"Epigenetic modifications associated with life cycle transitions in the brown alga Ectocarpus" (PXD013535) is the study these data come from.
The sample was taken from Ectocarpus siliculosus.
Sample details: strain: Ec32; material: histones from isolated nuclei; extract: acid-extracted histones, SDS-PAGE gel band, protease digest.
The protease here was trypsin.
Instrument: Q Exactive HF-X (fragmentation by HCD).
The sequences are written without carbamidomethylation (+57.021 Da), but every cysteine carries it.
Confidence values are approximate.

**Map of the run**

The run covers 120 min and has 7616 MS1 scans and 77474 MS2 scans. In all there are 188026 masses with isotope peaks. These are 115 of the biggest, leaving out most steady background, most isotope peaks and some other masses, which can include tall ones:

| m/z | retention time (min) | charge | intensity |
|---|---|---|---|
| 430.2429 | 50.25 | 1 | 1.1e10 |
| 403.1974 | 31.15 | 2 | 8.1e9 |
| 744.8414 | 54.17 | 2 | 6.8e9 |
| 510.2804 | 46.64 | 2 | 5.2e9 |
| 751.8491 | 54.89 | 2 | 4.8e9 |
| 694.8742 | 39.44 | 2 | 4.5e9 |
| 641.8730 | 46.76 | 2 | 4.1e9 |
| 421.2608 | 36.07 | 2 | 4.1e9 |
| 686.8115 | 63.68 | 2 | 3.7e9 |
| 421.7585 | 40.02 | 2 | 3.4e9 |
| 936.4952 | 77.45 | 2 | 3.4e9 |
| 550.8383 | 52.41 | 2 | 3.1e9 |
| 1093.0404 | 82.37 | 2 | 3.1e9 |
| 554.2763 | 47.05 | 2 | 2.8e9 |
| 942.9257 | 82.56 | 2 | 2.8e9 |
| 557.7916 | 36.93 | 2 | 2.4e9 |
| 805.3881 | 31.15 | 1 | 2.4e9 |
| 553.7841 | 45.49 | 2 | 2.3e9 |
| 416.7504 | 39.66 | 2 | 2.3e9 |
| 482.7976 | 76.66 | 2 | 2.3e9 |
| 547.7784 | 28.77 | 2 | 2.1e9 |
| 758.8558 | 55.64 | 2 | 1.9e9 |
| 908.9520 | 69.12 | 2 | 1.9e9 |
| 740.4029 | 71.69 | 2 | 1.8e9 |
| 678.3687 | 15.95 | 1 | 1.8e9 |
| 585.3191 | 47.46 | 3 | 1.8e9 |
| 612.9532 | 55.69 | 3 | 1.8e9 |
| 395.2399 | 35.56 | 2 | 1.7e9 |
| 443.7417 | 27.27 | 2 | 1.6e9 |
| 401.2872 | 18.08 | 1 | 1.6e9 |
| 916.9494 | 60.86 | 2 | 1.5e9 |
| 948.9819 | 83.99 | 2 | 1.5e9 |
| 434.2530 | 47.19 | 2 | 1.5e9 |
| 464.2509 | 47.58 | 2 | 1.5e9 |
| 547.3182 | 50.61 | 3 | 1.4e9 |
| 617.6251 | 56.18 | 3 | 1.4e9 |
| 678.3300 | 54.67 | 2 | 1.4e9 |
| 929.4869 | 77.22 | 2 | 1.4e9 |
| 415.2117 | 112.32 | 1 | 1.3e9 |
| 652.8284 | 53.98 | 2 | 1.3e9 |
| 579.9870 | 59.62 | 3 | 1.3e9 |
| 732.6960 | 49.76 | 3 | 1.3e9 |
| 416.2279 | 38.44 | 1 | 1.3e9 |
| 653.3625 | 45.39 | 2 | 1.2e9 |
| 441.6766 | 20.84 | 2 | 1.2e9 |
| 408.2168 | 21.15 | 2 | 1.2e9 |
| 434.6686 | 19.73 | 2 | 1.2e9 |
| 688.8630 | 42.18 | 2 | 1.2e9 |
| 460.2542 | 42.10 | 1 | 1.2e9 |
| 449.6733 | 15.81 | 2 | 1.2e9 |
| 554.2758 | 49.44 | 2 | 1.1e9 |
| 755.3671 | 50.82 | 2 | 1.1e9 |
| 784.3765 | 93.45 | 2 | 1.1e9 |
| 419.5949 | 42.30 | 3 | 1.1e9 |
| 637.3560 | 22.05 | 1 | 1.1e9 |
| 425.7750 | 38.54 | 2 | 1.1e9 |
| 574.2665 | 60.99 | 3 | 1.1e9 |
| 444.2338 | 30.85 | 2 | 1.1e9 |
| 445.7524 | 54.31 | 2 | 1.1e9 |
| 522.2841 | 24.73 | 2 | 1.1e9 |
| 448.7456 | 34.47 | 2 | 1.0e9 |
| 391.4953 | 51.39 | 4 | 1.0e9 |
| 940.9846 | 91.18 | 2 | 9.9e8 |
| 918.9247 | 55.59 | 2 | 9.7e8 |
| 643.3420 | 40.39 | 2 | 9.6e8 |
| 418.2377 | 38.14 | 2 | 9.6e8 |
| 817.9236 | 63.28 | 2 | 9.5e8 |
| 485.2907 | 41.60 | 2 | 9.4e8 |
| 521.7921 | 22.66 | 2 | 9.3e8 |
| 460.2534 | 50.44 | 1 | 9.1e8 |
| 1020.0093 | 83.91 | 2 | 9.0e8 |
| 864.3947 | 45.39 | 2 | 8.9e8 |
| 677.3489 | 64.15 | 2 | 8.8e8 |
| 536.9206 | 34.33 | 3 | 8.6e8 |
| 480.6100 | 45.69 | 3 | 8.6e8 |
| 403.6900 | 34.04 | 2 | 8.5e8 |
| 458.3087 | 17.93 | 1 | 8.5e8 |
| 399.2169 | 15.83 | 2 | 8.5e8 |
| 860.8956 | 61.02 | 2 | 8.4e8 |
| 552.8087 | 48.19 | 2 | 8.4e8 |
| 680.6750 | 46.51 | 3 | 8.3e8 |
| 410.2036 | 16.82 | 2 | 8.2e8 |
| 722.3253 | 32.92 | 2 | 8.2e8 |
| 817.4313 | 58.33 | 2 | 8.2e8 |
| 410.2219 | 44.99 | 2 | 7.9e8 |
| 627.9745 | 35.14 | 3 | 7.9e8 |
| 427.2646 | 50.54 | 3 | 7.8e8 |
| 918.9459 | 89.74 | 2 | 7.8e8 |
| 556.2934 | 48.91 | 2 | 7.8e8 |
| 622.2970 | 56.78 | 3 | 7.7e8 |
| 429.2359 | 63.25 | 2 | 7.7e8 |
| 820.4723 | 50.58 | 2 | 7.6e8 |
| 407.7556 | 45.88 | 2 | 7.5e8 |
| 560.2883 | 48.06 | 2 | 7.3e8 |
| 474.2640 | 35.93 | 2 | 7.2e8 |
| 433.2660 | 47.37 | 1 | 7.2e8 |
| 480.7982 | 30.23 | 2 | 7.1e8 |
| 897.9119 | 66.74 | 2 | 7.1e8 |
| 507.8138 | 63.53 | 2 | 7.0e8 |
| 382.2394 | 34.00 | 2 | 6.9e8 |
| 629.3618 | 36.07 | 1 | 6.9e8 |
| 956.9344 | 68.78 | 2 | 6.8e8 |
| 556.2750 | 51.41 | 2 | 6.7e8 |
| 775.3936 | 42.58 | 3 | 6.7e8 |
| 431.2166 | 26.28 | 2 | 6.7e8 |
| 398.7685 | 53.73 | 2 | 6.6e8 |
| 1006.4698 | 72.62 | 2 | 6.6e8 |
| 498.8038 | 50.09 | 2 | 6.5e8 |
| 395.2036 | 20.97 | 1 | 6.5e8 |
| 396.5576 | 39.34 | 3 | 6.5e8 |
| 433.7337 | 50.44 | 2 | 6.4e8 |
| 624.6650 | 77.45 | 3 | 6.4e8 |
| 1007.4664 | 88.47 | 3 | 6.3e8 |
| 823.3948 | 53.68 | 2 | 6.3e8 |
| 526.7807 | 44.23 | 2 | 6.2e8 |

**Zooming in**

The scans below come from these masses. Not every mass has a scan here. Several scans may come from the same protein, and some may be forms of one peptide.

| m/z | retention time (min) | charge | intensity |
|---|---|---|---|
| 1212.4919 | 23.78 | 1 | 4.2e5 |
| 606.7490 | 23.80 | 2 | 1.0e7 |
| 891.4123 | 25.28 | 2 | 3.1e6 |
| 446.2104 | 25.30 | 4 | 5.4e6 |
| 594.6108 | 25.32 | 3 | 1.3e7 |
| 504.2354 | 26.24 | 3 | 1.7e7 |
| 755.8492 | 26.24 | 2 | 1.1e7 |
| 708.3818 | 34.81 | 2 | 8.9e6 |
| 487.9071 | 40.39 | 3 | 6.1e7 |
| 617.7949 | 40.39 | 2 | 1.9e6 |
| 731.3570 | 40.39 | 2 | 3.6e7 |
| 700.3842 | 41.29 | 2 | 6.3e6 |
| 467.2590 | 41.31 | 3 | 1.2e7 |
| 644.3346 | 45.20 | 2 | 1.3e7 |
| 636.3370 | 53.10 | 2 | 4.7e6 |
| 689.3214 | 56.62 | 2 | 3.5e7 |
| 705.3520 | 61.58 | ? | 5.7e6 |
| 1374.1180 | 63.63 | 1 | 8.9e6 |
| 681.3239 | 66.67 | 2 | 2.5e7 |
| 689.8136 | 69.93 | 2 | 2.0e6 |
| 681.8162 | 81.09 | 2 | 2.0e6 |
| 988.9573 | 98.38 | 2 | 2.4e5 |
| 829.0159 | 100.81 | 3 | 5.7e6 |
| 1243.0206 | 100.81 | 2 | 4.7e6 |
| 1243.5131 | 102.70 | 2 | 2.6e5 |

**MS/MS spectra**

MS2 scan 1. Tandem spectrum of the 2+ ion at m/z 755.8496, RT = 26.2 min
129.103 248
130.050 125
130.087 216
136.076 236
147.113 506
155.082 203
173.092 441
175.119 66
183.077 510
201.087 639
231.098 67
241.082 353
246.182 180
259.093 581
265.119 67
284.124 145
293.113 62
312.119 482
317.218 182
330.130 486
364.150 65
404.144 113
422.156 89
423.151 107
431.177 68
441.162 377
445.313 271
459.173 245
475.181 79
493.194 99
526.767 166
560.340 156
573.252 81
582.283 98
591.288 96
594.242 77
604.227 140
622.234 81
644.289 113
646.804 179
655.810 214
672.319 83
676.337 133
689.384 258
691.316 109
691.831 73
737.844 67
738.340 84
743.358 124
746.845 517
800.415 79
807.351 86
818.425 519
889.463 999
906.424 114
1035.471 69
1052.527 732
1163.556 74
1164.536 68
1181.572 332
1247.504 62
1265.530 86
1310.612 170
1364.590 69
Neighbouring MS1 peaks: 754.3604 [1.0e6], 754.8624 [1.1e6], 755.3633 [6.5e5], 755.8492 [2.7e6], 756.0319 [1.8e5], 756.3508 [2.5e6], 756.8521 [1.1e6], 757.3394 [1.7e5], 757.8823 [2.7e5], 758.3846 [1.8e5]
Peaks accounted for: 147.11: y1, 246.18: y2, 317.22: y3, 445.31: y4, 560.34: y5, 689.38: y6, 818.43: y7, 889.46: y8, 1052.53: y9, 526.77: y9^2, 1181.57: y10, 591.29: y10^2, 1310.61: y11, 655.81: y11^2, 201.09: b2, 330.13: b3, 459.17: b4, 622.23: b5, 1364.59: b12, 129.10: y1-18, 130.09: y1-17, 800.42: y7-18, 1163.56: y10-18, 1164.54: y10-17, 582.28: y10-18^2, 646.80: y11-18^2, 183.08: b2-18, 312.12: b3-18, 441.16: b4-18, 604.23: b5-18, 1247.50: b11-18, 173.09: a2, 431.18: a4, 594.24: a5, 746.85: prec-18^2, 231.10: internal-EE-28, 241.08: internal-EE-18, 259.09: internal-EE, 265.12: internal-EY-28, 293.11: internal-EY, 364.15: internal-EYA, 404.14: internal-EEY-18, 422.16: internal-EEY, 493.19: internal-AEEY, 136.08: imm(Y)
Candidate: EAEEYAEEDKAVK (99%)

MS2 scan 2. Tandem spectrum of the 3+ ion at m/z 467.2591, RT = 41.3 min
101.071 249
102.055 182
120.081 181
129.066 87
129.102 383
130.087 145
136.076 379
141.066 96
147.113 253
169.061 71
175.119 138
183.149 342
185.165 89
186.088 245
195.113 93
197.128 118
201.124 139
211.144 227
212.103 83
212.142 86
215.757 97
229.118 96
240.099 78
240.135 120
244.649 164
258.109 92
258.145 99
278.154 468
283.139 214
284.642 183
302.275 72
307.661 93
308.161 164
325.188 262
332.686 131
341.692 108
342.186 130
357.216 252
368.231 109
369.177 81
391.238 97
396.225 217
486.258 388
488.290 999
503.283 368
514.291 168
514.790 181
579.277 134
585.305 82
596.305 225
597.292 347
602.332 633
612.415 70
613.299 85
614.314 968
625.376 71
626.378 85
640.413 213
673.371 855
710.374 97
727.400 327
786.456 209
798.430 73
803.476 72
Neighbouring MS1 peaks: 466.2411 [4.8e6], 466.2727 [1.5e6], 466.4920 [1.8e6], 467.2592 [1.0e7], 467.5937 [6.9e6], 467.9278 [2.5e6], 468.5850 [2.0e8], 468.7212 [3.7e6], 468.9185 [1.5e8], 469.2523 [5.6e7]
Peaks accounted for: 147.11: y1, 278.15: y2, 391.24: y3, 488.29: y4, 244.65: y4^2, 602.33: y5, 673.37: y6, 786.46: y7, 258.15: b2, 357.22: b3, 486.26: b4, 614.31: b5, 307.66: b5^2, 727.40: b6, 798.43: b7, 129.10: y1-18, 130.09: y1-17, 585.31: y5-17, 240.14: b2-18, 596.31: b5-18, 597.29: b5-17, 710.37: b6-17, 183.15: internal-PI-28, 186.09: internal-AN, 201.12: internal-EV-28, 211.14: internal-PI, 212.10: internal-NP, 229.12: internal-EV, 240.10: internal-EQ-18, 258.11: internal-EQ, 283.14: internal-ANP, 325.19: internal-NPI, 342.19: internal-PIM, 396.23: internal-IANP, 101.07: imm(Q), 102.06: imm(E)
Candidate: KEVEQIANPIMK (99%)

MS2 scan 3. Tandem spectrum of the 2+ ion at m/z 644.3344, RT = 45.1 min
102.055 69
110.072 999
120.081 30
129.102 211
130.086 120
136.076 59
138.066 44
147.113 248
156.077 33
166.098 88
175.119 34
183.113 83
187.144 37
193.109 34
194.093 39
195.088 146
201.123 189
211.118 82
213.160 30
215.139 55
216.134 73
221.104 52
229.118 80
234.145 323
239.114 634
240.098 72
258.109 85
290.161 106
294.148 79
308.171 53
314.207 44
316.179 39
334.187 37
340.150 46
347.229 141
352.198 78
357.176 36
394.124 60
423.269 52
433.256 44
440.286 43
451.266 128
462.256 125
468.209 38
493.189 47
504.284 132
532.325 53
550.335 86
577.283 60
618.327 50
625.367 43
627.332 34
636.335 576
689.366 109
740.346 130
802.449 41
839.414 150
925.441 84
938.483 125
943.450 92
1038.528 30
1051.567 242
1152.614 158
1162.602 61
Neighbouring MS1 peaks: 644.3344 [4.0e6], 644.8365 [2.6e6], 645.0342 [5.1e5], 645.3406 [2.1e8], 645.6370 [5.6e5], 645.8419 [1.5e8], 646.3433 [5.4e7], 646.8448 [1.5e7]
Peaks accounted for: 147.11: y1, 294.15: y2, 504.28: y4, 618.33: y5, 689.37: y6, 802.45: y7, 229.12: b2, 129.10: y1-18, 130.09: y1-17, 440.29: y4-64, 625.37: y6-64, 340.15: b3-18, 468.21: b4-18, 102.06: a1, 201.12: a2
Candidate: EVEQIANPIM(ox)K (99%)

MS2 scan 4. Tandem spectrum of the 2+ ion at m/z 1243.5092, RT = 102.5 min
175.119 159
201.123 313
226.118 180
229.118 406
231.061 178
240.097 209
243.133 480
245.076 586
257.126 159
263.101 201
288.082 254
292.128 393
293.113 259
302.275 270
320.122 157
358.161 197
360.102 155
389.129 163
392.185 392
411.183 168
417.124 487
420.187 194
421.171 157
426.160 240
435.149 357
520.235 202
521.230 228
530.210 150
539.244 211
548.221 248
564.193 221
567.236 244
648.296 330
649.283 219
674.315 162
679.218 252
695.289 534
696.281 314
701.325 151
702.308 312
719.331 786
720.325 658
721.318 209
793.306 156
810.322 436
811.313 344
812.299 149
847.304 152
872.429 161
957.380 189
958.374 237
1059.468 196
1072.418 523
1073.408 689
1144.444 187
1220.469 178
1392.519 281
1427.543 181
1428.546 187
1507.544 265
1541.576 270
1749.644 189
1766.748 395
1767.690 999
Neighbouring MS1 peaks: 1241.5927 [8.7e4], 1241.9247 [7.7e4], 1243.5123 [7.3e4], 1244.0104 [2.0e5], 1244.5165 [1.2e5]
Peaks accounted for: 548.22: y5, 695.29: y6, 810.32: y7, 957.38: y8, 1072.42: y9, 1427.54: y12, 1541.58: y14, 1767.69: y16, 229.12: b2, 392.19: b3, 520.24: b4, 648.30: b5, 719.33: b6, 1059.47: b10, 243.13: y2-18, 358.16: y3-18, 530.21: y5-18, 1749.64: y16-18, 701.33: b6-18, 702.31: b6-17, 201.12: a2, 231.06: internal-DD, 245.08: internal-ED, 257.13: internal-QQ, 263.10: internal-DF, 288.08: internal-GDD, 292.13: internal-YQ, 320.12: internal-DFG, 360.10: internal-DDE, 417.12: internal-GDDE, 420.19: internal-YQQ, 435.15: internal-DFGD, 567.24: internal-PQ(deam)GGPE, 1428.55: y12+i
Candidate: DLYQQAPQ(deam)GGPEEDFDFGDDEL (95%)

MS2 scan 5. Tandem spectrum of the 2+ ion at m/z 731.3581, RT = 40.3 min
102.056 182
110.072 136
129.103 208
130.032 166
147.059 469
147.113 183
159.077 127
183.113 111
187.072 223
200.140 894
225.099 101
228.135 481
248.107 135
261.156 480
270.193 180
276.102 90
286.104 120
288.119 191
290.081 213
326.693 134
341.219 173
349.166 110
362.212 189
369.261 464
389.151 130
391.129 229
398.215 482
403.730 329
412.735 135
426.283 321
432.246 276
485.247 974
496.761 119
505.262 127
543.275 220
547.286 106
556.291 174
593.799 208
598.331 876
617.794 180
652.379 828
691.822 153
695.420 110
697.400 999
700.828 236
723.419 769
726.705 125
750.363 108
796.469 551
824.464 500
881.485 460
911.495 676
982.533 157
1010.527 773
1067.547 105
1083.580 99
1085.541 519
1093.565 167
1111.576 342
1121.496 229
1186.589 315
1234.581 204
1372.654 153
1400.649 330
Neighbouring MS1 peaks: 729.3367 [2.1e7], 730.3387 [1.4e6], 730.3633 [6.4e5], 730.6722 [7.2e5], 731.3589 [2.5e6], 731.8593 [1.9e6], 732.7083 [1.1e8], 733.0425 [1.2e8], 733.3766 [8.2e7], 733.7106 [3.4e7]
Peaks accounted for: 147.11: y1, 505.26: y5, 1121.50: y10, 1234.58: y11, 617.79: y11^2, 228.14: b2, 341.22: b3, 129.10: y1-18, 200.14: a2, 102.06: imm(E)
Candidate: NLLDDEEKGVSDK (90%)

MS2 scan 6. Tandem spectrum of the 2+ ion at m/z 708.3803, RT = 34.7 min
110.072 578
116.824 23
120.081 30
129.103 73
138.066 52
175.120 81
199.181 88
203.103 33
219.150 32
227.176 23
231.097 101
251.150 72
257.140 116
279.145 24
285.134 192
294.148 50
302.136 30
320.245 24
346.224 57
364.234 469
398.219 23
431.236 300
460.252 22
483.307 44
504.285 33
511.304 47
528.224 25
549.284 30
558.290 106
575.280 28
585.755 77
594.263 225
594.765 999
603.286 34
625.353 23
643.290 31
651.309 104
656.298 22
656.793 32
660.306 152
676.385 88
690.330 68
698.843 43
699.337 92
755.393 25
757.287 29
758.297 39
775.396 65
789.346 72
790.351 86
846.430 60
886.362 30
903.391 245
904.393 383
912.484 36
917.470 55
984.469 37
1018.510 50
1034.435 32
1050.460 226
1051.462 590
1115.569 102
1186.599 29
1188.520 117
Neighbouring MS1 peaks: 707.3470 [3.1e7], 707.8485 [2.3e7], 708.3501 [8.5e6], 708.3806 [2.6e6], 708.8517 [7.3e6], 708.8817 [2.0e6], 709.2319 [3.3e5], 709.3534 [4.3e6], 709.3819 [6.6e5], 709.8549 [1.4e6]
Peaks accounted for: 294.15: y2, 504.29: y4, 912.48: b8, 129.10: y1-18, 676.39: prec-64^2
Candidate: KEVEQIANPIM(ox)K (60%)
Likely also present: LLHFNEGGDAGQR, charge 2, m/z 707.35; its peaks: 175.12: y1, 227.18: b2, 364.23: b3, 431.24: y4, 511.30: b4, 603.29: y6, 660.31: y7, 789.35: y8, 903.39: y9, 1050.46: y10

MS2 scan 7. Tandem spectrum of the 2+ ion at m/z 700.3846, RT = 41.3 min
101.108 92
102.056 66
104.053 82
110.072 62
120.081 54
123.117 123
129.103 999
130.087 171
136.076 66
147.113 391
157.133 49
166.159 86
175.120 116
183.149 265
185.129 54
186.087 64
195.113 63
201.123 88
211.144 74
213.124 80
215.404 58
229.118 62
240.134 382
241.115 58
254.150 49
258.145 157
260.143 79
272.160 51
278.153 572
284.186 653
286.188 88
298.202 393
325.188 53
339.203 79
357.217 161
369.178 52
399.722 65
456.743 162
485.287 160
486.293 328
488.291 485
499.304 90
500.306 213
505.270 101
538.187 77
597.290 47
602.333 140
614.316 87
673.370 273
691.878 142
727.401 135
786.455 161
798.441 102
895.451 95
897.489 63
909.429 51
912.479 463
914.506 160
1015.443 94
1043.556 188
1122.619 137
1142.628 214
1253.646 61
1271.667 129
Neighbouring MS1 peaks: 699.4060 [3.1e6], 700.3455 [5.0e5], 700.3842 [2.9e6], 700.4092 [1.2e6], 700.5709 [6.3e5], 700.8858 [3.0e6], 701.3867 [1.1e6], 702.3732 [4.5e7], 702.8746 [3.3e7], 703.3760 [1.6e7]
The same neutral mass as scan 2, at another charge and at about the same time. The peaks in common include that scan's b6, b7, y1, y2, y4, y5, y6 and y7.
Peaks accounted for: 147.11: y1, 278.15: y2, 488.29: y4, 602.33: y5, 673.37: y6, 786.46: y7, 914.51: y8, 1043.56: y9, 1142.63: y10, 1271.67: y11, 258.15: b2, 357.22: b3, 614.32: b5, 727.40: b6, 798.44: b7, 399.72: b7^2, 912.48: b8, 456.74: b8^2, 505.27: b9^2, 1122.62: b10, 1253.65: b11, 129.10: y1-18, 130.09: y1-17, 260.14: y2-18, 897.49: y8-17, 240.13: b2-18, 241.12: b2-17, 339.20: b3-18, 597.29: b5-17, 895.45: b8-17, 101.11: a1, 691.88: prec-17^2, 157.13: internal-IA-28, 183.15: internal-PI-28, 185.13: internal-IA, 186.09: internal-AN, 201.12: internal-EV-28, 211.14: internal-PI, 229.12: internal-EV, 325.19: internal-NPI, 102.06: imm(E), 104.05: imm(M)
Candidate: KEVEQIANPIMK (99%)

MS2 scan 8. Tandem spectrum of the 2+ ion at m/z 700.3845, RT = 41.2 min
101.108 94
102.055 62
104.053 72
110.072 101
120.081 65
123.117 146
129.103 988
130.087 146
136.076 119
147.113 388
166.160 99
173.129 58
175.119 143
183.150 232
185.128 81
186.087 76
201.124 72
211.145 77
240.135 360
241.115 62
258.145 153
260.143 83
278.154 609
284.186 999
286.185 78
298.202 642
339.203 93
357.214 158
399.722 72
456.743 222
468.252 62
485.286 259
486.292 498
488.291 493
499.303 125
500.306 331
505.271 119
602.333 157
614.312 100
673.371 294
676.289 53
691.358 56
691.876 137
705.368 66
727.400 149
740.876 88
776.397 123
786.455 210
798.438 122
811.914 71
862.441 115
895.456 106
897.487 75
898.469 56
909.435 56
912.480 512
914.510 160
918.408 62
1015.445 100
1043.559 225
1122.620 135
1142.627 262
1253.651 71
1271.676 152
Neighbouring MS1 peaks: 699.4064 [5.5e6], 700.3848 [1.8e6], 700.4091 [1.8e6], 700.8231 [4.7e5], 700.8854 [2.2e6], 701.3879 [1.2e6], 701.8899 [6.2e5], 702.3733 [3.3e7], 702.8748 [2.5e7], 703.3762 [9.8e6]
The same precursor as scan 7 and at about the same time. Recurring here: that scan's y4, y5, y6, y7, y8, y9, y10 and y11.
Peaks accounted for: 147.11: y1, 278.15: y2, 488.29: y4, 602.33: y5, 673.37: y6, 786.46: y7, 914.51: y8, 1043.56: y9, 1142.63: y10, 1271.68: y11, 258.15: b2, 357.21: b3, 614.31: b5, 727.40: b6, 798.44: b7, 399.72: b7^2, 912.48: b8, 456.74: b8^2, 505.27: b9^2, 1122.62: b10, 1253.65: b11, 129.10: y1-18, 130.09: y1-17, 260.14: y2-18, 897.49: y8-17, 240.14: b2-18, 241.12: b2-17, 339.20: b3-18, 895.46: b8-17, 101.11: a1, 691.88: prec-17^2, 183.15: internal-PI-28, 185.13: internal-IA, 186.09: internal-AN, 211.15: internal-PI, 102.06: imm(E), 104.05: imm(M)
Candidate: KEVEQIANPIMK (99%)

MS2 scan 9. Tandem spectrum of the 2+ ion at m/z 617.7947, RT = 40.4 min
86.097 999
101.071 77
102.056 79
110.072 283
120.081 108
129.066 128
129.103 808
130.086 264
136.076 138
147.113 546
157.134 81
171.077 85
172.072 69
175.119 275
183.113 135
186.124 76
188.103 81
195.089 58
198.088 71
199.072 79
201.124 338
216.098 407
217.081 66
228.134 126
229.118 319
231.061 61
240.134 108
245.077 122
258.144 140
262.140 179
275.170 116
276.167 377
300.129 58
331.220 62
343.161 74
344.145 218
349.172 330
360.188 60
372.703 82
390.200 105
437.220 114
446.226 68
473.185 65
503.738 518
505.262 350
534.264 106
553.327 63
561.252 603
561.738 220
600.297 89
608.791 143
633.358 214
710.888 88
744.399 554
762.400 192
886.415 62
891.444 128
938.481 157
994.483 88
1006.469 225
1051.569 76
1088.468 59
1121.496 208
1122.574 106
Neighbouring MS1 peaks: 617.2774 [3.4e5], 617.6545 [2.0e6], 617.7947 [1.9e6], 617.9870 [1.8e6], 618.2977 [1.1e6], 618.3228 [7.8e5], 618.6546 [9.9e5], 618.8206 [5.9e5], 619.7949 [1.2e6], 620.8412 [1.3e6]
Compared with scan 5, the neutral mass is about 227.13 Da lighter. The two peak together, so the shorter may have broken off the longer in the ion source. Recurring here: scan 5's y1, y5 and y10.
Peaks accounted for: 147.11: y1, 262.14: y2, 349.17: y3, 505.26: y5, 633.36: y6, 762.40: y7, 891.44: y8, 446.23: y8^2, 1006.47: y9, 503.74: y9^2, 1121.50: y10, 561.25: y10^2, 229.12: b2, 344.15: b3, 473.19: b4, 886.42: b8, 1088.47: b10, 129.10: y1-18, 130.09: y1-17, 437.22: y8-18^2, 201.12: a2, 608.79: prec-18^2, 186.12: internal-KG, 217.08: internal-DE-28, 231.06: internal-DD, 240.13: internal-EK-18, 245.08: internal-DE, 258.14: internal-EK, 86.10: imm(L/I), 102.06: imm(E)
Candidate: LDDEEKGVSDK (99%)

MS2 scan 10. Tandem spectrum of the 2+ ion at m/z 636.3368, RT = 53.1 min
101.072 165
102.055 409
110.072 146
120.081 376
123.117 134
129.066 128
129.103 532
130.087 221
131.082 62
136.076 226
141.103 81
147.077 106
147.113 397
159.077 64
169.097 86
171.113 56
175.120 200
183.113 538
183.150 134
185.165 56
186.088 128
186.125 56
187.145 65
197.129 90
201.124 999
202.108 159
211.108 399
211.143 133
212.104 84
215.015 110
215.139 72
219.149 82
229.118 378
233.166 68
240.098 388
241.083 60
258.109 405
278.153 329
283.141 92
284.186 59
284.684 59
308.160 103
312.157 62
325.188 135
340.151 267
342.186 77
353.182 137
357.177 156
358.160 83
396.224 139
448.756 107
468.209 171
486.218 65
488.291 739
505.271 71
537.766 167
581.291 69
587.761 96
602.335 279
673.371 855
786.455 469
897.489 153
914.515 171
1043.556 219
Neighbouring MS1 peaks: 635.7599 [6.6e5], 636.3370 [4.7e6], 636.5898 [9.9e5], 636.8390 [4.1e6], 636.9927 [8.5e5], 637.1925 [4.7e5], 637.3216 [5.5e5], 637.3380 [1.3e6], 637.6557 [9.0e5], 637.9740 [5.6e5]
Compared with scan 3, this peptide measures about 16.00 Da lighter. Recurring here: scan 3's b2 and y1. Shifted by that mass: scan 3's y2 to 278.15, y4 to 488.29, y5 to 602.34, y6 to 673.37, y7 to 786.46.
Peaks accounted for: 147.11: y1, 278.15: y2, 488.29: y4, 602.34: y5, 673.37: y6, 786.46: y7, 914.52: y8, 1043.56: y9, 229.12: b2, 358.16: b3, 486.22: b4, 129.10: y1-18, 130.09: y1-17, 897.49: y8-17, 211.11: b2-18, 340.15: b3-18, 468.21: b4-18, 581.29: b5-18, 102.06: a1, 201.12: a2, 183.15: internal-PI-28, 186.09: internal-AN, 211.14: internal-PI, 212.10: internal-NP, 240.10: internal-EQ-18, 258.11: internal-EQ, 283.14: internal-ANP, 325.19: internal-NPI, 342.19: internal-PIM, 357.18: internal-VEQ, 396.22: internal-IANP, 101.07: imm(Q)
Candidate: EVEQIANPIMK (99%)

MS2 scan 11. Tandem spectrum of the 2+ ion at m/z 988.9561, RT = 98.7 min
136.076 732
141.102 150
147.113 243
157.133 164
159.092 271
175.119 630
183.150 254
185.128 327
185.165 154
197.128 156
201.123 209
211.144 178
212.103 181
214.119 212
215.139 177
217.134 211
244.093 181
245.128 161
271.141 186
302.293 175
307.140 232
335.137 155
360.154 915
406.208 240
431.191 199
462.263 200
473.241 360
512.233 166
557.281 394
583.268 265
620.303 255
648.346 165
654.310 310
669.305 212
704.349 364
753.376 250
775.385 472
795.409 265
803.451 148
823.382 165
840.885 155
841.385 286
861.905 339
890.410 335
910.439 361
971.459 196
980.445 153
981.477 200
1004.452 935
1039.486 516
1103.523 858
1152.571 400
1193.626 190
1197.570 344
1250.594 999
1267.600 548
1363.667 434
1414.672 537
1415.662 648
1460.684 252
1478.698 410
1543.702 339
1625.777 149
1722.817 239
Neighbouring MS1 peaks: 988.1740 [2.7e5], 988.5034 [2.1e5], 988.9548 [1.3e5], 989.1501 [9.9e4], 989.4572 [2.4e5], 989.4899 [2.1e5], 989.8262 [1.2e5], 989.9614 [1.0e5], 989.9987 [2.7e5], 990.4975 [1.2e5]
Peaks accounted for: 175.12: y1, 462.26: y4, 648.35: y5, 795.41: y6, 910.44: y7, 1039.49: y8, 1152.57: y9, 1267.60: y10, 1414.67: y11, 1543.70: y12, 214.12: b3, 271.14: b4, 980.45: prec-17^2, 335.14: internal-GGGY, 136.08: imm(Y), 159.09: imm(W)
Candidate: VGGGYEFDLEDFWTSVR (99%)

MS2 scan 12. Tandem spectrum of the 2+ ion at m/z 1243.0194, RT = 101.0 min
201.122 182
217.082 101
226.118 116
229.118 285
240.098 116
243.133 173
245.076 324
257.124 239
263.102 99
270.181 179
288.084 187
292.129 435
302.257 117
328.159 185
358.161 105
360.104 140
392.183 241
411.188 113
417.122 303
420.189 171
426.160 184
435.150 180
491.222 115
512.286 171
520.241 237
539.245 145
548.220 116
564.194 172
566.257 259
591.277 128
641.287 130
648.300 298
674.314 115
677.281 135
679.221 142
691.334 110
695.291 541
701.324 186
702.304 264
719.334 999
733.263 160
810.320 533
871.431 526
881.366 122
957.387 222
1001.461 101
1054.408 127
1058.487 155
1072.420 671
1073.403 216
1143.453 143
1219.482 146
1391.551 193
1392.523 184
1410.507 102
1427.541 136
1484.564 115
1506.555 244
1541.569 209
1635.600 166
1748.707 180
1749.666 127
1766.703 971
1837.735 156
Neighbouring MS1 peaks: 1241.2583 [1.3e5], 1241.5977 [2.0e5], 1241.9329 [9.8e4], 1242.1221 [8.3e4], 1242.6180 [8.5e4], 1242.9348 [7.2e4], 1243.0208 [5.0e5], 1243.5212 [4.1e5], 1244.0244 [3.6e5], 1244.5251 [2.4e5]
Relative to scan 4, the neutral mass is about 0.98 Da lighter. Shared peaks include that scan's b6, y5, y6, y7, y8, y9, y12 and y14. Moved by the same mass: scan 4's b10 to 1058.49, y16 to 1766.70.
Peaks accounted for: 548.22: y5, 695.29: y6, 810.32: y7, 957.39: y8, 1072.42: y9, 1427.54: y12, 1484.56: y13, 1541.57: y14, 1766.70: y16, 1837.74: y17, 229.12: b2, 392.18: b3, 520.24: b4, 648.30: b5, 719.33: b6, 1001.46: b9, 1058.49: b10, 243.13: y2-18, 358.16: y3-18, 677.28: y6-18, 1054.41: y9-18, 1748.71: y16-18, 1749.67: y16-17, 701.32: b6-18, 702.30: b6-17, 201.12: a2, 217.08: internal-ED-28, 226.12: internal-PQ, 245.08: internal-ED, 257.12: internal-QQ, 263.10: internal-DF, 288.08: internal-GDD, 292.13: internal-YQ, 328.16: internal-QQA, 360.10: internal-DDE, 417.12: internal-GDDE, 420.19: internal-YQQ, 435.15: internal-DFGD, 491.22: internal-YQQA, 566.26: internal-PQGGPE, 733.26: internal-PEEDFD
Candidate: DLYQQAPQGGPEEDFDFGDDEL (99%)

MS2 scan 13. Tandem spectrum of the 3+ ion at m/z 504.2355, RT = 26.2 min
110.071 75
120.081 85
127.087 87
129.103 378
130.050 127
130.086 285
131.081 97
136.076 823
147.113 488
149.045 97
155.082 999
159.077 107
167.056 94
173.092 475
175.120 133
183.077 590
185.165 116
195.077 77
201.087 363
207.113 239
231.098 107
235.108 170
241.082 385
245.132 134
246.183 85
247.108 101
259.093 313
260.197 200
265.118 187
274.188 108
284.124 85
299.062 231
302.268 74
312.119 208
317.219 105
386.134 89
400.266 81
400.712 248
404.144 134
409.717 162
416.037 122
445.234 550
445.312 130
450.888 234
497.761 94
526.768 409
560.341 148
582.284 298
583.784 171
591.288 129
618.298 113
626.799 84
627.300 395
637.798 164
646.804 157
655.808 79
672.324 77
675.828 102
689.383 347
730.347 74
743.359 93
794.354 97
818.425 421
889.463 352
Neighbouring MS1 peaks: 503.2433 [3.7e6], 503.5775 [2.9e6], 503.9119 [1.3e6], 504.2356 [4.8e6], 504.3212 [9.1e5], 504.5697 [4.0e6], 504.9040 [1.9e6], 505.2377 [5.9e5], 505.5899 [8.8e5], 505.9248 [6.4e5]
Same neutral mass as scan 1, in a different charge state and at about the same time. Shared peaks include that scan's y4, y5, y6, y7, y8, y9^2, y10^2 and y11^2.
Peaks accounted for: 147.11: y1, 246.18: y2, 317.22: y3, 445.31: y4, 560.34: y5, 689.38: y6, 818.43: y7, 409.72: y7^2, 889.46: y8, 445.23: y8^2, 526.77: y9^2, 591.29: y10^2, 655.81: y11^2, 201.09: b2, 129.10: y1-18, 130.09: y1-17, 400.71: y7-18^2, 582.28: y10-18^2, 646.80: y11-18^2, 183.08: b2-18, 312.12: b3-18, 173.09: a2, 207.11: internal-YA-28, 231.10: internal-EE-28, 235.11: internal-YA, 241.08: internal-EE-18, 259.09: internal-EE, 136.08: imm(Y)
Candidate: EAEEYAEEDKAVK (99%)

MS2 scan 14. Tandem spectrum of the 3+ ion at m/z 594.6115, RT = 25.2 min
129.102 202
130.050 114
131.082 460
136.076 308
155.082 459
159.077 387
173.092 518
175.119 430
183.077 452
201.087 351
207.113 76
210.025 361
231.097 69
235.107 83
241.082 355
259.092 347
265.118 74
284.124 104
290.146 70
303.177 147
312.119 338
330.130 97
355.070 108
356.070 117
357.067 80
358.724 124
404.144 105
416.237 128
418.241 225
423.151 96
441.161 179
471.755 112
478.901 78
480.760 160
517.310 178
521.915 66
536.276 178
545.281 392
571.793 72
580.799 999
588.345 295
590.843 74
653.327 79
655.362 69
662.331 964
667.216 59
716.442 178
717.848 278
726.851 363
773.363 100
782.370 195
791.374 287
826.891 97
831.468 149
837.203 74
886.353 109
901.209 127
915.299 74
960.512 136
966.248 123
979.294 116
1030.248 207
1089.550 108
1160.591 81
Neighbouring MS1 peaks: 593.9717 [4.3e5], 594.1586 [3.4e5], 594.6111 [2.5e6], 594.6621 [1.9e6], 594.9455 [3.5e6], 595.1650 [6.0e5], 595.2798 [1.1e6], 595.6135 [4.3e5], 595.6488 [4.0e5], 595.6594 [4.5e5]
Relative to scan 13, this peptide measures about 271.13 Da heavier. Shared peaks include scan 13's b2. Moved by the same mass: that scan's y1 to 418.24 (y3 here), y2 to 517.31 (y4 here), y3 to 588.35 (y5 here), y4 to 716.44 (y6 here), y5 to 831.47 (y7 here).
Peaks accounted for: 175.12: y1, 290.15: y2, 418.24: y3, 517.31: y4, 588.35: y5, 716.44: y6, 358.72: y6^2, 831.47: y7, 416.24: y7^2, 960.51: y8, 480.76: y8^2, 1089.55: y9, 545.28: y9^2, 1160.59: y10, 580.80: y10^2, 662.33: y11^2, 726.85: y12^2, 791.37: y13^2, 826.89: y14^2, 201.09: b2, 330.13: b3, 471.76: y8-18^2, 536.28: y9-18^2, 571.79: y10-18^2, 653.33: y11-18^2, 717.85: y12-18^2, 782.37: y13-18^2, 183.08: b2-18, 312.12: b3-18, 441.16: b4-18, 173.09: a2, 207.11: internal-YA-28, 231.10: internal-EE-28, 235.11: internal-YA, 241.08: internal-EE-18, 259.09: internal-EE, 136.08: imm(Y)
Candidate: EAEEYAEEDKAVKDR (99%)

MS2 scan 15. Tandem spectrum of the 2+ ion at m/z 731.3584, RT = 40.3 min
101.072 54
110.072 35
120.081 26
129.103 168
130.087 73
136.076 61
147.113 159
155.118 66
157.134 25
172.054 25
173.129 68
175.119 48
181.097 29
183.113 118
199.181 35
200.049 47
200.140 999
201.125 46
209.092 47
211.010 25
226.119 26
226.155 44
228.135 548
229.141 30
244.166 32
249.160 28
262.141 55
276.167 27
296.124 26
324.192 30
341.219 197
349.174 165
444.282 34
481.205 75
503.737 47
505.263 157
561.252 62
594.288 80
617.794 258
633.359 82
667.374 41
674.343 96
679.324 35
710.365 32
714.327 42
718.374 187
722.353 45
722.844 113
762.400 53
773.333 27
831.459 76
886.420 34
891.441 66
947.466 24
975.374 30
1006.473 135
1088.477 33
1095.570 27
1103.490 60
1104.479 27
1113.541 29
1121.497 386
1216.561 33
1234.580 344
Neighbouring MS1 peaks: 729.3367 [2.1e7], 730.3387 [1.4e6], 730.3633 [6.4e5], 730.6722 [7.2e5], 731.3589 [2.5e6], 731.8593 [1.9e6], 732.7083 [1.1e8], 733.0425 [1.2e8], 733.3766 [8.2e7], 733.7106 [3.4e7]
Same precursor as scan 5 and at about the same time. Recurring here: that scan's b2, b3, y1, y5, y10, y11 and y11^2.
Peaks accounted for: 147.11: y1, 262.14: y2, 349.17: y3, 505.26: y5, 633.36: y6, 762.40: y7, 891.44: y8, 1006.47: y9, 503.74: y9^2, 1121.50: y10, 561.25: y10^2, 1234.58: y11, 617.79: y11^2, 674.34: y12^2, 228.14: b2, 341.22: b3, 1113.54: b10, 129.10: y1-18, 130.09: y1-17, 1103.49: y10-18, 1104.48: y10-17, 1216.56: y11-18, 324.19: b3-17, 200.14: a2, 722.35: prec-18^2, 722.84: prec-17^2
Candidate: NLLDDEEKGVSDK (99%)

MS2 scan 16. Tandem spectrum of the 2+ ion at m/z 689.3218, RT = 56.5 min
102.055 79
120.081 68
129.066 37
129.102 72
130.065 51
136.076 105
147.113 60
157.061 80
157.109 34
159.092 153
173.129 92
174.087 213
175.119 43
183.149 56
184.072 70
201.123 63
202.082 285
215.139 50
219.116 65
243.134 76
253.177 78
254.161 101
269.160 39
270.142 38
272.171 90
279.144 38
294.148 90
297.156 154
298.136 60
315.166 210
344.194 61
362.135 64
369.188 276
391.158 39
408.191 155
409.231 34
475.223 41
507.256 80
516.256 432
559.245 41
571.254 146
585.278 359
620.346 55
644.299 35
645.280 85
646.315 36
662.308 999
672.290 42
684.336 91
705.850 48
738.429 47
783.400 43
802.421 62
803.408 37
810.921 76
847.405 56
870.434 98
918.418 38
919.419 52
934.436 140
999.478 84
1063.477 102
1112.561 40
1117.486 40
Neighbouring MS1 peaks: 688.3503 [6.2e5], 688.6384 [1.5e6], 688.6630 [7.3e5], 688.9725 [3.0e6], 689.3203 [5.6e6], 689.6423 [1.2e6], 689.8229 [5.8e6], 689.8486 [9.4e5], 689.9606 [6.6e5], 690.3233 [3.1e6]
Peaks accounted for: 147.11: y1, 294.15: y2, 408.19: y3, 571.25: y4, 684.34: y5, 847.41: y6, 934.44: y7, 1063.48: y8, 202.08: b2, 315.17: b3, 129.10: y1-18, 344.19: y3-64, 507.26: y4-64, 783.40: y6-64, 870.43: y7-64, 999.48: y8-64, 1112.56: y9-64, 184.07: b2-18, 297.16: b3-18, 298.14: b3-17, 174.09: a2, 102.06: imm(E), 136.08: imm(Y)
Candidate: NSLESYLYNM(ox)K (99%)

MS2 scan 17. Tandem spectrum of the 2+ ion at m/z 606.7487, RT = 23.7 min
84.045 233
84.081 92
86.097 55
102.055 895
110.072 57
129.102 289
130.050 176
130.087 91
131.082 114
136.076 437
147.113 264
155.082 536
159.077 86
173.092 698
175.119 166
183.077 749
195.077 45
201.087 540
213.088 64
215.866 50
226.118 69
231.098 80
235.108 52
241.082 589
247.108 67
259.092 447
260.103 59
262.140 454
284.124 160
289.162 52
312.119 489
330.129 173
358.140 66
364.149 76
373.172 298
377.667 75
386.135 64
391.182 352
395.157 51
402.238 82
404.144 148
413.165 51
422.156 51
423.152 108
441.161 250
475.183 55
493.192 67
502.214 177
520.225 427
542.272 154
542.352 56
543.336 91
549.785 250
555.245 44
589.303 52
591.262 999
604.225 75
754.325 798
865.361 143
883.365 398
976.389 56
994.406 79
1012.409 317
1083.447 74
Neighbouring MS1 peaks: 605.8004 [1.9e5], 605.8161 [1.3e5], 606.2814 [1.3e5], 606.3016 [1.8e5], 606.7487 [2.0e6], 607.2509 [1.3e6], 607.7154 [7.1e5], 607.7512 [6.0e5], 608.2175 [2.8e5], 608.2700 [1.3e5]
Compared with scan 1, the neutral mass is about 298.20 Da lighter. Shared peaks include that scan's b2, b3 and y1. Shifted by that mass: that scan's y5 to 262.14 (y2 here), y6 to 391.18 (y3 here), y7 to 520.23 (y4 here), y8 to 591.26 (y5 here), y9 to 754.33 (y6 here).
Peaks accounted for: 147.11: y1, 262.14: y2, 391.18: y3, 520.23: y4, 591.26: y5, 754.33: y6, 377.67: y6^2, 883.37: y7, 1012.41: y8, 1083.45: y9, 201.09: b2, 330.13: b3, 129.10: y1-18, 130.09: y1-17, 373.17: y3-18, 502.21: y4-18, 865.36: y7-18, 994.41: y8-18, 183.08: b2-18, 312.12: b3-18, 441.16: b4-18, 604.23: b5-18, 102.06: a1, 173.09: a2, 231.10: internal-EE-28, 235.11: internal-YA, 241.08: internal-EE-18, 259.09: internal-EE, 364.15: internal-EYA, 404.14: internal-EEY-18, 422.16: internal-EEY, 493.19: internal-AEEY, 84.05: imm(E-18), 84.08: imm(K-17), 136.08: imm(Y)
Candidate: EAEEYAEEDK (99%)

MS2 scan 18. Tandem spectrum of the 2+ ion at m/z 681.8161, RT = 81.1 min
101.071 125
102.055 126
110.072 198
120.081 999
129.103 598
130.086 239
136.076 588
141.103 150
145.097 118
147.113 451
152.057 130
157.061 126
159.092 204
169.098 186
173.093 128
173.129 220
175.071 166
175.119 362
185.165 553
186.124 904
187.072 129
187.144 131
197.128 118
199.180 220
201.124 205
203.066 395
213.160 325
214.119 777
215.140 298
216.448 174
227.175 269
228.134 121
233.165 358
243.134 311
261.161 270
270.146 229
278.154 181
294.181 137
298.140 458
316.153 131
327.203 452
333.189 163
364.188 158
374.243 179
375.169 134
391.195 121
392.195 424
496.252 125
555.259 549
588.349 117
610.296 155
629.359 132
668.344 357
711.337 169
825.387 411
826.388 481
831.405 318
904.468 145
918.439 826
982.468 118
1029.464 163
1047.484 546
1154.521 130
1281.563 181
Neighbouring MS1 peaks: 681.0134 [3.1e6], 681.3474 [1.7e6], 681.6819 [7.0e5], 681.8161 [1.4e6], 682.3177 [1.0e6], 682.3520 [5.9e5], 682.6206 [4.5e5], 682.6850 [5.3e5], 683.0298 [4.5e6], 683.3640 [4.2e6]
Peaks accounted for: 147.11: y1, 278.15: y2, 392.20: y3, 555.26: y4, 668.34: y5, 831.41: y6, 918.44: y7, 1047.48: y8, 203.07: b2, 316.15: b3, 129.10: y1-18, 130.09: y1-17, 375.17: y3-17, 1029.46: y8-18, 298.14: b3-18, 175.07: a2, 364.19: internal-SYL, 391.20: internal-LYN, 102.06: imm(E), 136.08: imm(Y)
Candidate: N(deam)SLESYLYNMK (98%)

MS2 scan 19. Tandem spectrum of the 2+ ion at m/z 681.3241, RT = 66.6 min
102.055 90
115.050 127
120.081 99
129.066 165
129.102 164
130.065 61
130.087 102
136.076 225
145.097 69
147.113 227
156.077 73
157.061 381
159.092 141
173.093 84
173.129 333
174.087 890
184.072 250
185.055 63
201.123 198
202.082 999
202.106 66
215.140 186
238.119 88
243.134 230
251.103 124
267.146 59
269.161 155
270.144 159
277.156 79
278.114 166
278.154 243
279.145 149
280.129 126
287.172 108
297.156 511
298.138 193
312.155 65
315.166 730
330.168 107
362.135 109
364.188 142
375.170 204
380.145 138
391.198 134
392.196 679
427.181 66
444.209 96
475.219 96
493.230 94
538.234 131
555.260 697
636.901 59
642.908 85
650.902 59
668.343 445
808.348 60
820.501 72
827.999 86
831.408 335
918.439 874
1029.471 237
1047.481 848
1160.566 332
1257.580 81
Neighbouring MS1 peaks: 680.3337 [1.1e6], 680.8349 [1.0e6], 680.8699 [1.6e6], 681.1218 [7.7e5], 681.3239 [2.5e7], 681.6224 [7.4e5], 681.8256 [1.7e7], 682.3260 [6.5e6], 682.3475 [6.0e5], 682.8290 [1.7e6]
Relative to scan 18, the neutral mass is about 0.98 Da lighter. Recurring here: that scan's y1, y2, y3, y4, y5, y6, y7 and y8. Shifted by that mass: scan 18's b2 to 202.08, b3 to 315.17.
Peaks accounted for: 147.11: y1, 278.15: y2, 392.20: y3, 555.26: y4, 668.34: y5, 831.41: y6, 918.44: y7, 1047.48: y8, 1160.57: y9, 202.08: b2, 315.17: b3, 444.21: b4, 129.10: y1-18, 130.09: y1-17, 375.17: y3-17, 538.23: y4-17, 1029.47: y8-18, 184.07: b2-18, 185.06: b2-17, 297.16: b3-18, 298.14: b3-17, 427.18: b4-17, 174.09: a2, 287.17: a3, 173.13: internal-SL-28, 201.12: internal-SL, 215.14: internal-LE-28, 243.13: internal-LE, 251.10: internal-SY, 277.16: internal-YL, 278.11: internal-YN, 312.16: internal-SLE-18, 330.17: internal-SLE, 362.14: internal-ESY-18, 364.19: internal-SYL, 380.15: internal-ESY, 391.20: internal-LYN, 493.23: internal-LESY, 102.06: imm(E), 136.08: imm(Y)
Candidate: NSLESYLYNMK (99%)

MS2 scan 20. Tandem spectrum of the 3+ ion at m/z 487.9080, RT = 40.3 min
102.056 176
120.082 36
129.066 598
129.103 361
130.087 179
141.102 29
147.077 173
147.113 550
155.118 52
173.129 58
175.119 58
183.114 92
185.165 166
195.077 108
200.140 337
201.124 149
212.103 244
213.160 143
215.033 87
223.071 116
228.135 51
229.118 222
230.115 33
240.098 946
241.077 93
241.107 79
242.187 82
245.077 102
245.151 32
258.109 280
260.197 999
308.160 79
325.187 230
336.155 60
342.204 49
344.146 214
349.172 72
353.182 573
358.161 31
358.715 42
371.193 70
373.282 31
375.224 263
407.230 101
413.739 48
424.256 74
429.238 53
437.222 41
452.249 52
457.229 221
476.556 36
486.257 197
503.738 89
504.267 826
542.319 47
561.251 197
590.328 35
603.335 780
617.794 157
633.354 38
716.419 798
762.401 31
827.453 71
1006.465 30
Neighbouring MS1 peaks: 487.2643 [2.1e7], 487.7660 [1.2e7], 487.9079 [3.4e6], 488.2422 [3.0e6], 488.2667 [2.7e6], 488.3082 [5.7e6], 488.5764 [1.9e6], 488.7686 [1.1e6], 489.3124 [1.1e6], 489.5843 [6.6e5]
Same neutral mass as scan 15, in a different charge state and at about the same time. The peaks in common include scan 15's y1, y3, y6, y7, y9, y9^2, y10^2 and y11^2.
Peaks accounted for: 147.11: y1, 349.17: y3, 633.35: y6, 762.40: y7, 1006.47: y9, 503.74: y9^2, 561.25: y10^2, 617.79: y11^2, 228.14: b2, 129.10: y1-18, 130.09: y1-17, 437.22: y8-18^2, 200.14: a2, 102.06: imm(E)
Candidate: NLLDDEEKGVSDK (90%)
Likely also present: EQLVEDIK, charge 2, m/z 487.26; its peaks: 258.11: b2, 260.20: y2, 371.19: b3, 375.22: y3, 504.27: y4, 603.34: y5, 716.42: y6

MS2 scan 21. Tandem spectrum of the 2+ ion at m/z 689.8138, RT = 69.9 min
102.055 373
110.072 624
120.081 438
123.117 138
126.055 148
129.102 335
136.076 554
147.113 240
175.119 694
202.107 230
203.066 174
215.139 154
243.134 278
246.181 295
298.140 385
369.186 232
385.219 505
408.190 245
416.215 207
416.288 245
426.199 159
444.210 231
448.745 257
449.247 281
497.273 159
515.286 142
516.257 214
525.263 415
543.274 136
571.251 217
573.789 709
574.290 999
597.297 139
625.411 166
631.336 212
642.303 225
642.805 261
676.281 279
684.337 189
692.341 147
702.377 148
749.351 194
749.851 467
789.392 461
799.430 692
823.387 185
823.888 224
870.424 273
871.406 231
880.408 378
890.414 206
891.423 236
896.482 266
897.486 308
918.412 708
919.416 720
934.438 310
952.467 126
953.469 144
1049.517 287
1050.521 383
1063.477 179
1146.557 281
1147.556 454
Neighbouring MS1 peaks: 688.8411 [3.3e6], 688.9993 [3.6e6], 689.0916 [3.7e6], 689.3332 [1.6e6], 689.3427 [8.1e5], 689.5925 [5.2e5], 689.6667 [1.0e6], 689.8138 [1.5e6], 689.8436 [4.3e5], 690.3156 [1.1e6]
Relative to scan 16, this peptide measures about 0.98 Da heavier. The peaks in common include scan 16's y1, y3, y4, y5, y7 and y8. Shifted by that mass: scan 16's b2 to 203.07.
Peaks accounted for: 147.11: y1, 408.19: y3, 571.25: y4, 684.34: y5, 934.44: y7, 1063.48: y8, 203.07: b2, 129.10: y1-18, 298.14: b3-18, 102.06: imm(E), 136.08: imm(Y)
Candidate: N(deam)SLESYLYNM(ox)K (90%)

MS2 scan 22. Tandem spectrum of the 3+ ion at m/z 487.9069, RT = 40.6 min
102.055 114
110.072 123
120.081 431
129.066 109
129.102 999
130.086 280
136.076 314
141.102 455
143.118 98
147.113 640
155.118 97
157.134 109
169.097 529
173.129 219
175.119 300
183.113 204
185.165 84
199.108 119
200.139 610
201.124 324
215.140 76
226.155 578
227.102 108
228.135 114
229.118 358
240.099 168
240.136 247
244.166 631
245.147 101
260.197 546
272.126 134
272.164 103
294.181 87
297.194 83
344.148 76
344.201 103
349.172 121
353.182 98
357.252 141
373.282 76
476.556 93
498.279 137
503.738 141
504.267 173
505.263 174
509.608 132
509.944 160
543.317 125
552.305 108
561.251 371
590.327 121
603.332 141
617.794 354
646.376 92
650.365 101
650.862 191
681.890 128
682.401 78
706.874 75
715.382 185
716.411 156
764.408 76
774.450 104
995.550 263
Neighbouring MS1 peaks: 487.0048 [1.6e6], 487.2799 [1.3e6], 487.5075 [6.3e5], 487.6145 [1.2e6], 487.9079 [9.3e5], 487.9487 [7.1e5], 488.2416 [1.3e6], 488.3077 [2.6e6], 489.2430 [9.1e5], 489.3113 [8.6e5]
The same neutral mass as scan 5, in a different charge state and at about the same time. The peaks in common include that scan's b2, y1, y5 and y11^2.
Peaks accounted for: 147.11: y1, 349.17: y3, 505.26: y5, 503.74: y9^2, 561.25: y10^2, 617.79: y11^2, 228.14: b2, 129.10: y1-18, 130.09: y1-17, 200.14: a2, 344.15: internal-LDD, 102.06: imm(E)
Candidate: NLLDDEEKGVSDK (99%)

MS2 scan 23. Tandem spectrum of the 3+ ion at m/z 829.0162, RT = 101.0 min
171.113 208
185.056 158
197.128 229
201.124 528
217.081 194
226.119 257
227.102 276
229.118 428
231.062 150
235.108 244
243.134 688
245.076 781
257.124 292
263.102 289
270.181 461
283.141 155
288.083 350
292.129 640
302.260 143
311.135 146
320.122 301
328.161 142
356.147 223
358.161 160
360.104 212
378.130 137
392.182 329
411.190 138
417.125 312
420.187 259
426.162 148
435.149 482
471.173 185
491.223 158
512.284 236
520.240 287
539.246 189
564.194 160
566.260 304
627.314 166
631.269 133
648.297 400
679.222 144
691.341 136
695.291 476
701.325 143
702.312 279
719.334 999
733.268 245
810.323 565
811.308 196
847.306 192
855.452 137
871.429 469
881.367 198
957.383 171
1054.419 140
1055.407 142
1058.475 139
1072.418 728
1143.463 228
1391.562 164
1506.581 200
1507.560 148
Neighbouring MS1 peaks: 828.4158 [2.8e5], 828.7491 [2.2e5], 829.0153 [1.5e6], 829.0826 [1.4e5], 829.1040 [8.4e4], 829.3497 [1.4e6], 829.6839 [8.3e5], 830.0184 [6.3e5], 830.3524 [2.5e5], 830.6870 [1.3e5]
Same neutral mass as scan 12, at another charge and at about the same time. The peaks in common include that scan's b3, b4, b5, b6, y6, y7, y8 and y9.
Peaks accounted for: 695.29: y6, 810.32: y7, 957.38: y8, 1072.42: y9, 229.12: b2, 392.18: b3, 520.24: b4, 648.30: b5, 719.33: b6, 243.13: y2-18, 358.16: y3-18, 631.27: b5-17, 701.33: b6-18, 702.31: b6-17, 201.12: a2, 691.34: a6, 283.14: internal-PQG, 288.08: internal-GDD, 320.12: internal-DFG, 328.16: internal-QQA, 356.15: internal-PEE, 360.10: internal-DDE, 378.13: internal-DFD, 417.13: internal-GDDE, 420.19: internal-YQQ, 435.15: internal-DFGD, 471.17: internal-PEED, 491.22: internal-YQQA, 566.26: internal-PQGGPE, 733.27: internal-PEEDFD
Candidate: DLYQQAPQGGPEEDFDFGDDEL (90%)

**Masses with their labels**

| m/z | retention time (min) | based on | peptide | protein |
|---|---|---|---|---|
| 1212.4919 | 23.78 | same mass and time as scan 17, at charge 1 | EAEEYAEEDK | HSP |
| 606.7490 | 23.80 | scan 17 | EAEEYAEEDK | HSP |
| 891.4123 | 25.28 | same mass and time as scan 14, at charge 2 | EAEEYAEEDKAVKDR | HSP |
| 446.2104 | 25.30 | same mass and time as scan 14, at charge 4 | EAEEYAEEDKAVKDR | HSP |
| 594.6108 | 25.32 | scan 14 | EAEEYAEEDKAVKDR | HSP |
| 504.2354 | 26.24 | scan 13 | EAEEYAEEDKAVK | HSP |
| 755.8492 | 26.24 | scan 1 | EAEEYAEEDKAVK | HSP |
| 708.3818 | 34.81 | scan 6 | KEVEQIANPIM(ox)K (uncertain) | HSP, if the peptide is right |
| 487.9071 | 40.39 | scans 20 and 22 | NLLDDEEKGVSDK | HSP |
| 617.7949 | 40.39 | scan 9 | LDDEEKGVSDK | HSP |
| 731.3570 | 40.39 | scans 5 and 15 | NLLDDEEKGVSDK | HSP |
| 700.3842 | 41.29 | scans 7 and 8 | KEVEQIANPIMK | HSP |
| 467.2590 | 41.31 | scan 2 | KEVEQIANPIMK | HSP |
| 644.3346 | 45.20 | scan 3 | EVEQIANPIM(ox)K | HSP |
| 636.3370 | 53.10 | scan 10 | EVEQIANPIMK | HSP |
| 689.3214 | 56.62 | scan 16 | NSLESYLYNM(ox)K | HSP |
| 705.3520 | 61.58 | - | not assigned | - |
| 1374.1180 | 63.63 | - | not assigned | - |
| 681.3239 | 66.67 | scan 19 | NSLESYLYNMK | HSP |
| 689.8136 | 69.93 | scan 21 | N(deam)SLESYLYNM(ox)K | HSP |
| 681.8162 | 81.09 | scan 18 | N(deam)SLESYLYNMK | HSP |
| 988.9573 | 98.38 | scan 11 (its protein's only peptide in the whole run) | VGGGYEFDLEDFWTSVR | HAD-superfamily hydrolase (D7G0K7) (rests on one peptide) |
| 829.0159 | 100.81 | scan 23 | DLYQQAPQGGPEEDFDFGDDEL | HSP |
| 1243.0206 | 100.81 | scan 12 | DLYQQAPQGGPEEDFDFGDDEL | HSP |
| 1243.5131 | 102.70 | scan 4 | DLYQQAPQ(deam)GGPEEDFDFGDDEL | HSP |

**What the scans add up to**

- Scans 1, 2, 3, 4, 5, 7, 8, 9, 10, 12, 13, 14, 15, 16, 17, 18, 19, 20, 21, 22 and 23: 9 peptides of Molecular chaperones GRP78/BiP/KAR2, HSP70 superfamily (HSP, D7FQC8). These scans cover residues 546-560, 565-588 and 624-657 of its 657 residues. Scan 6 may belong here too.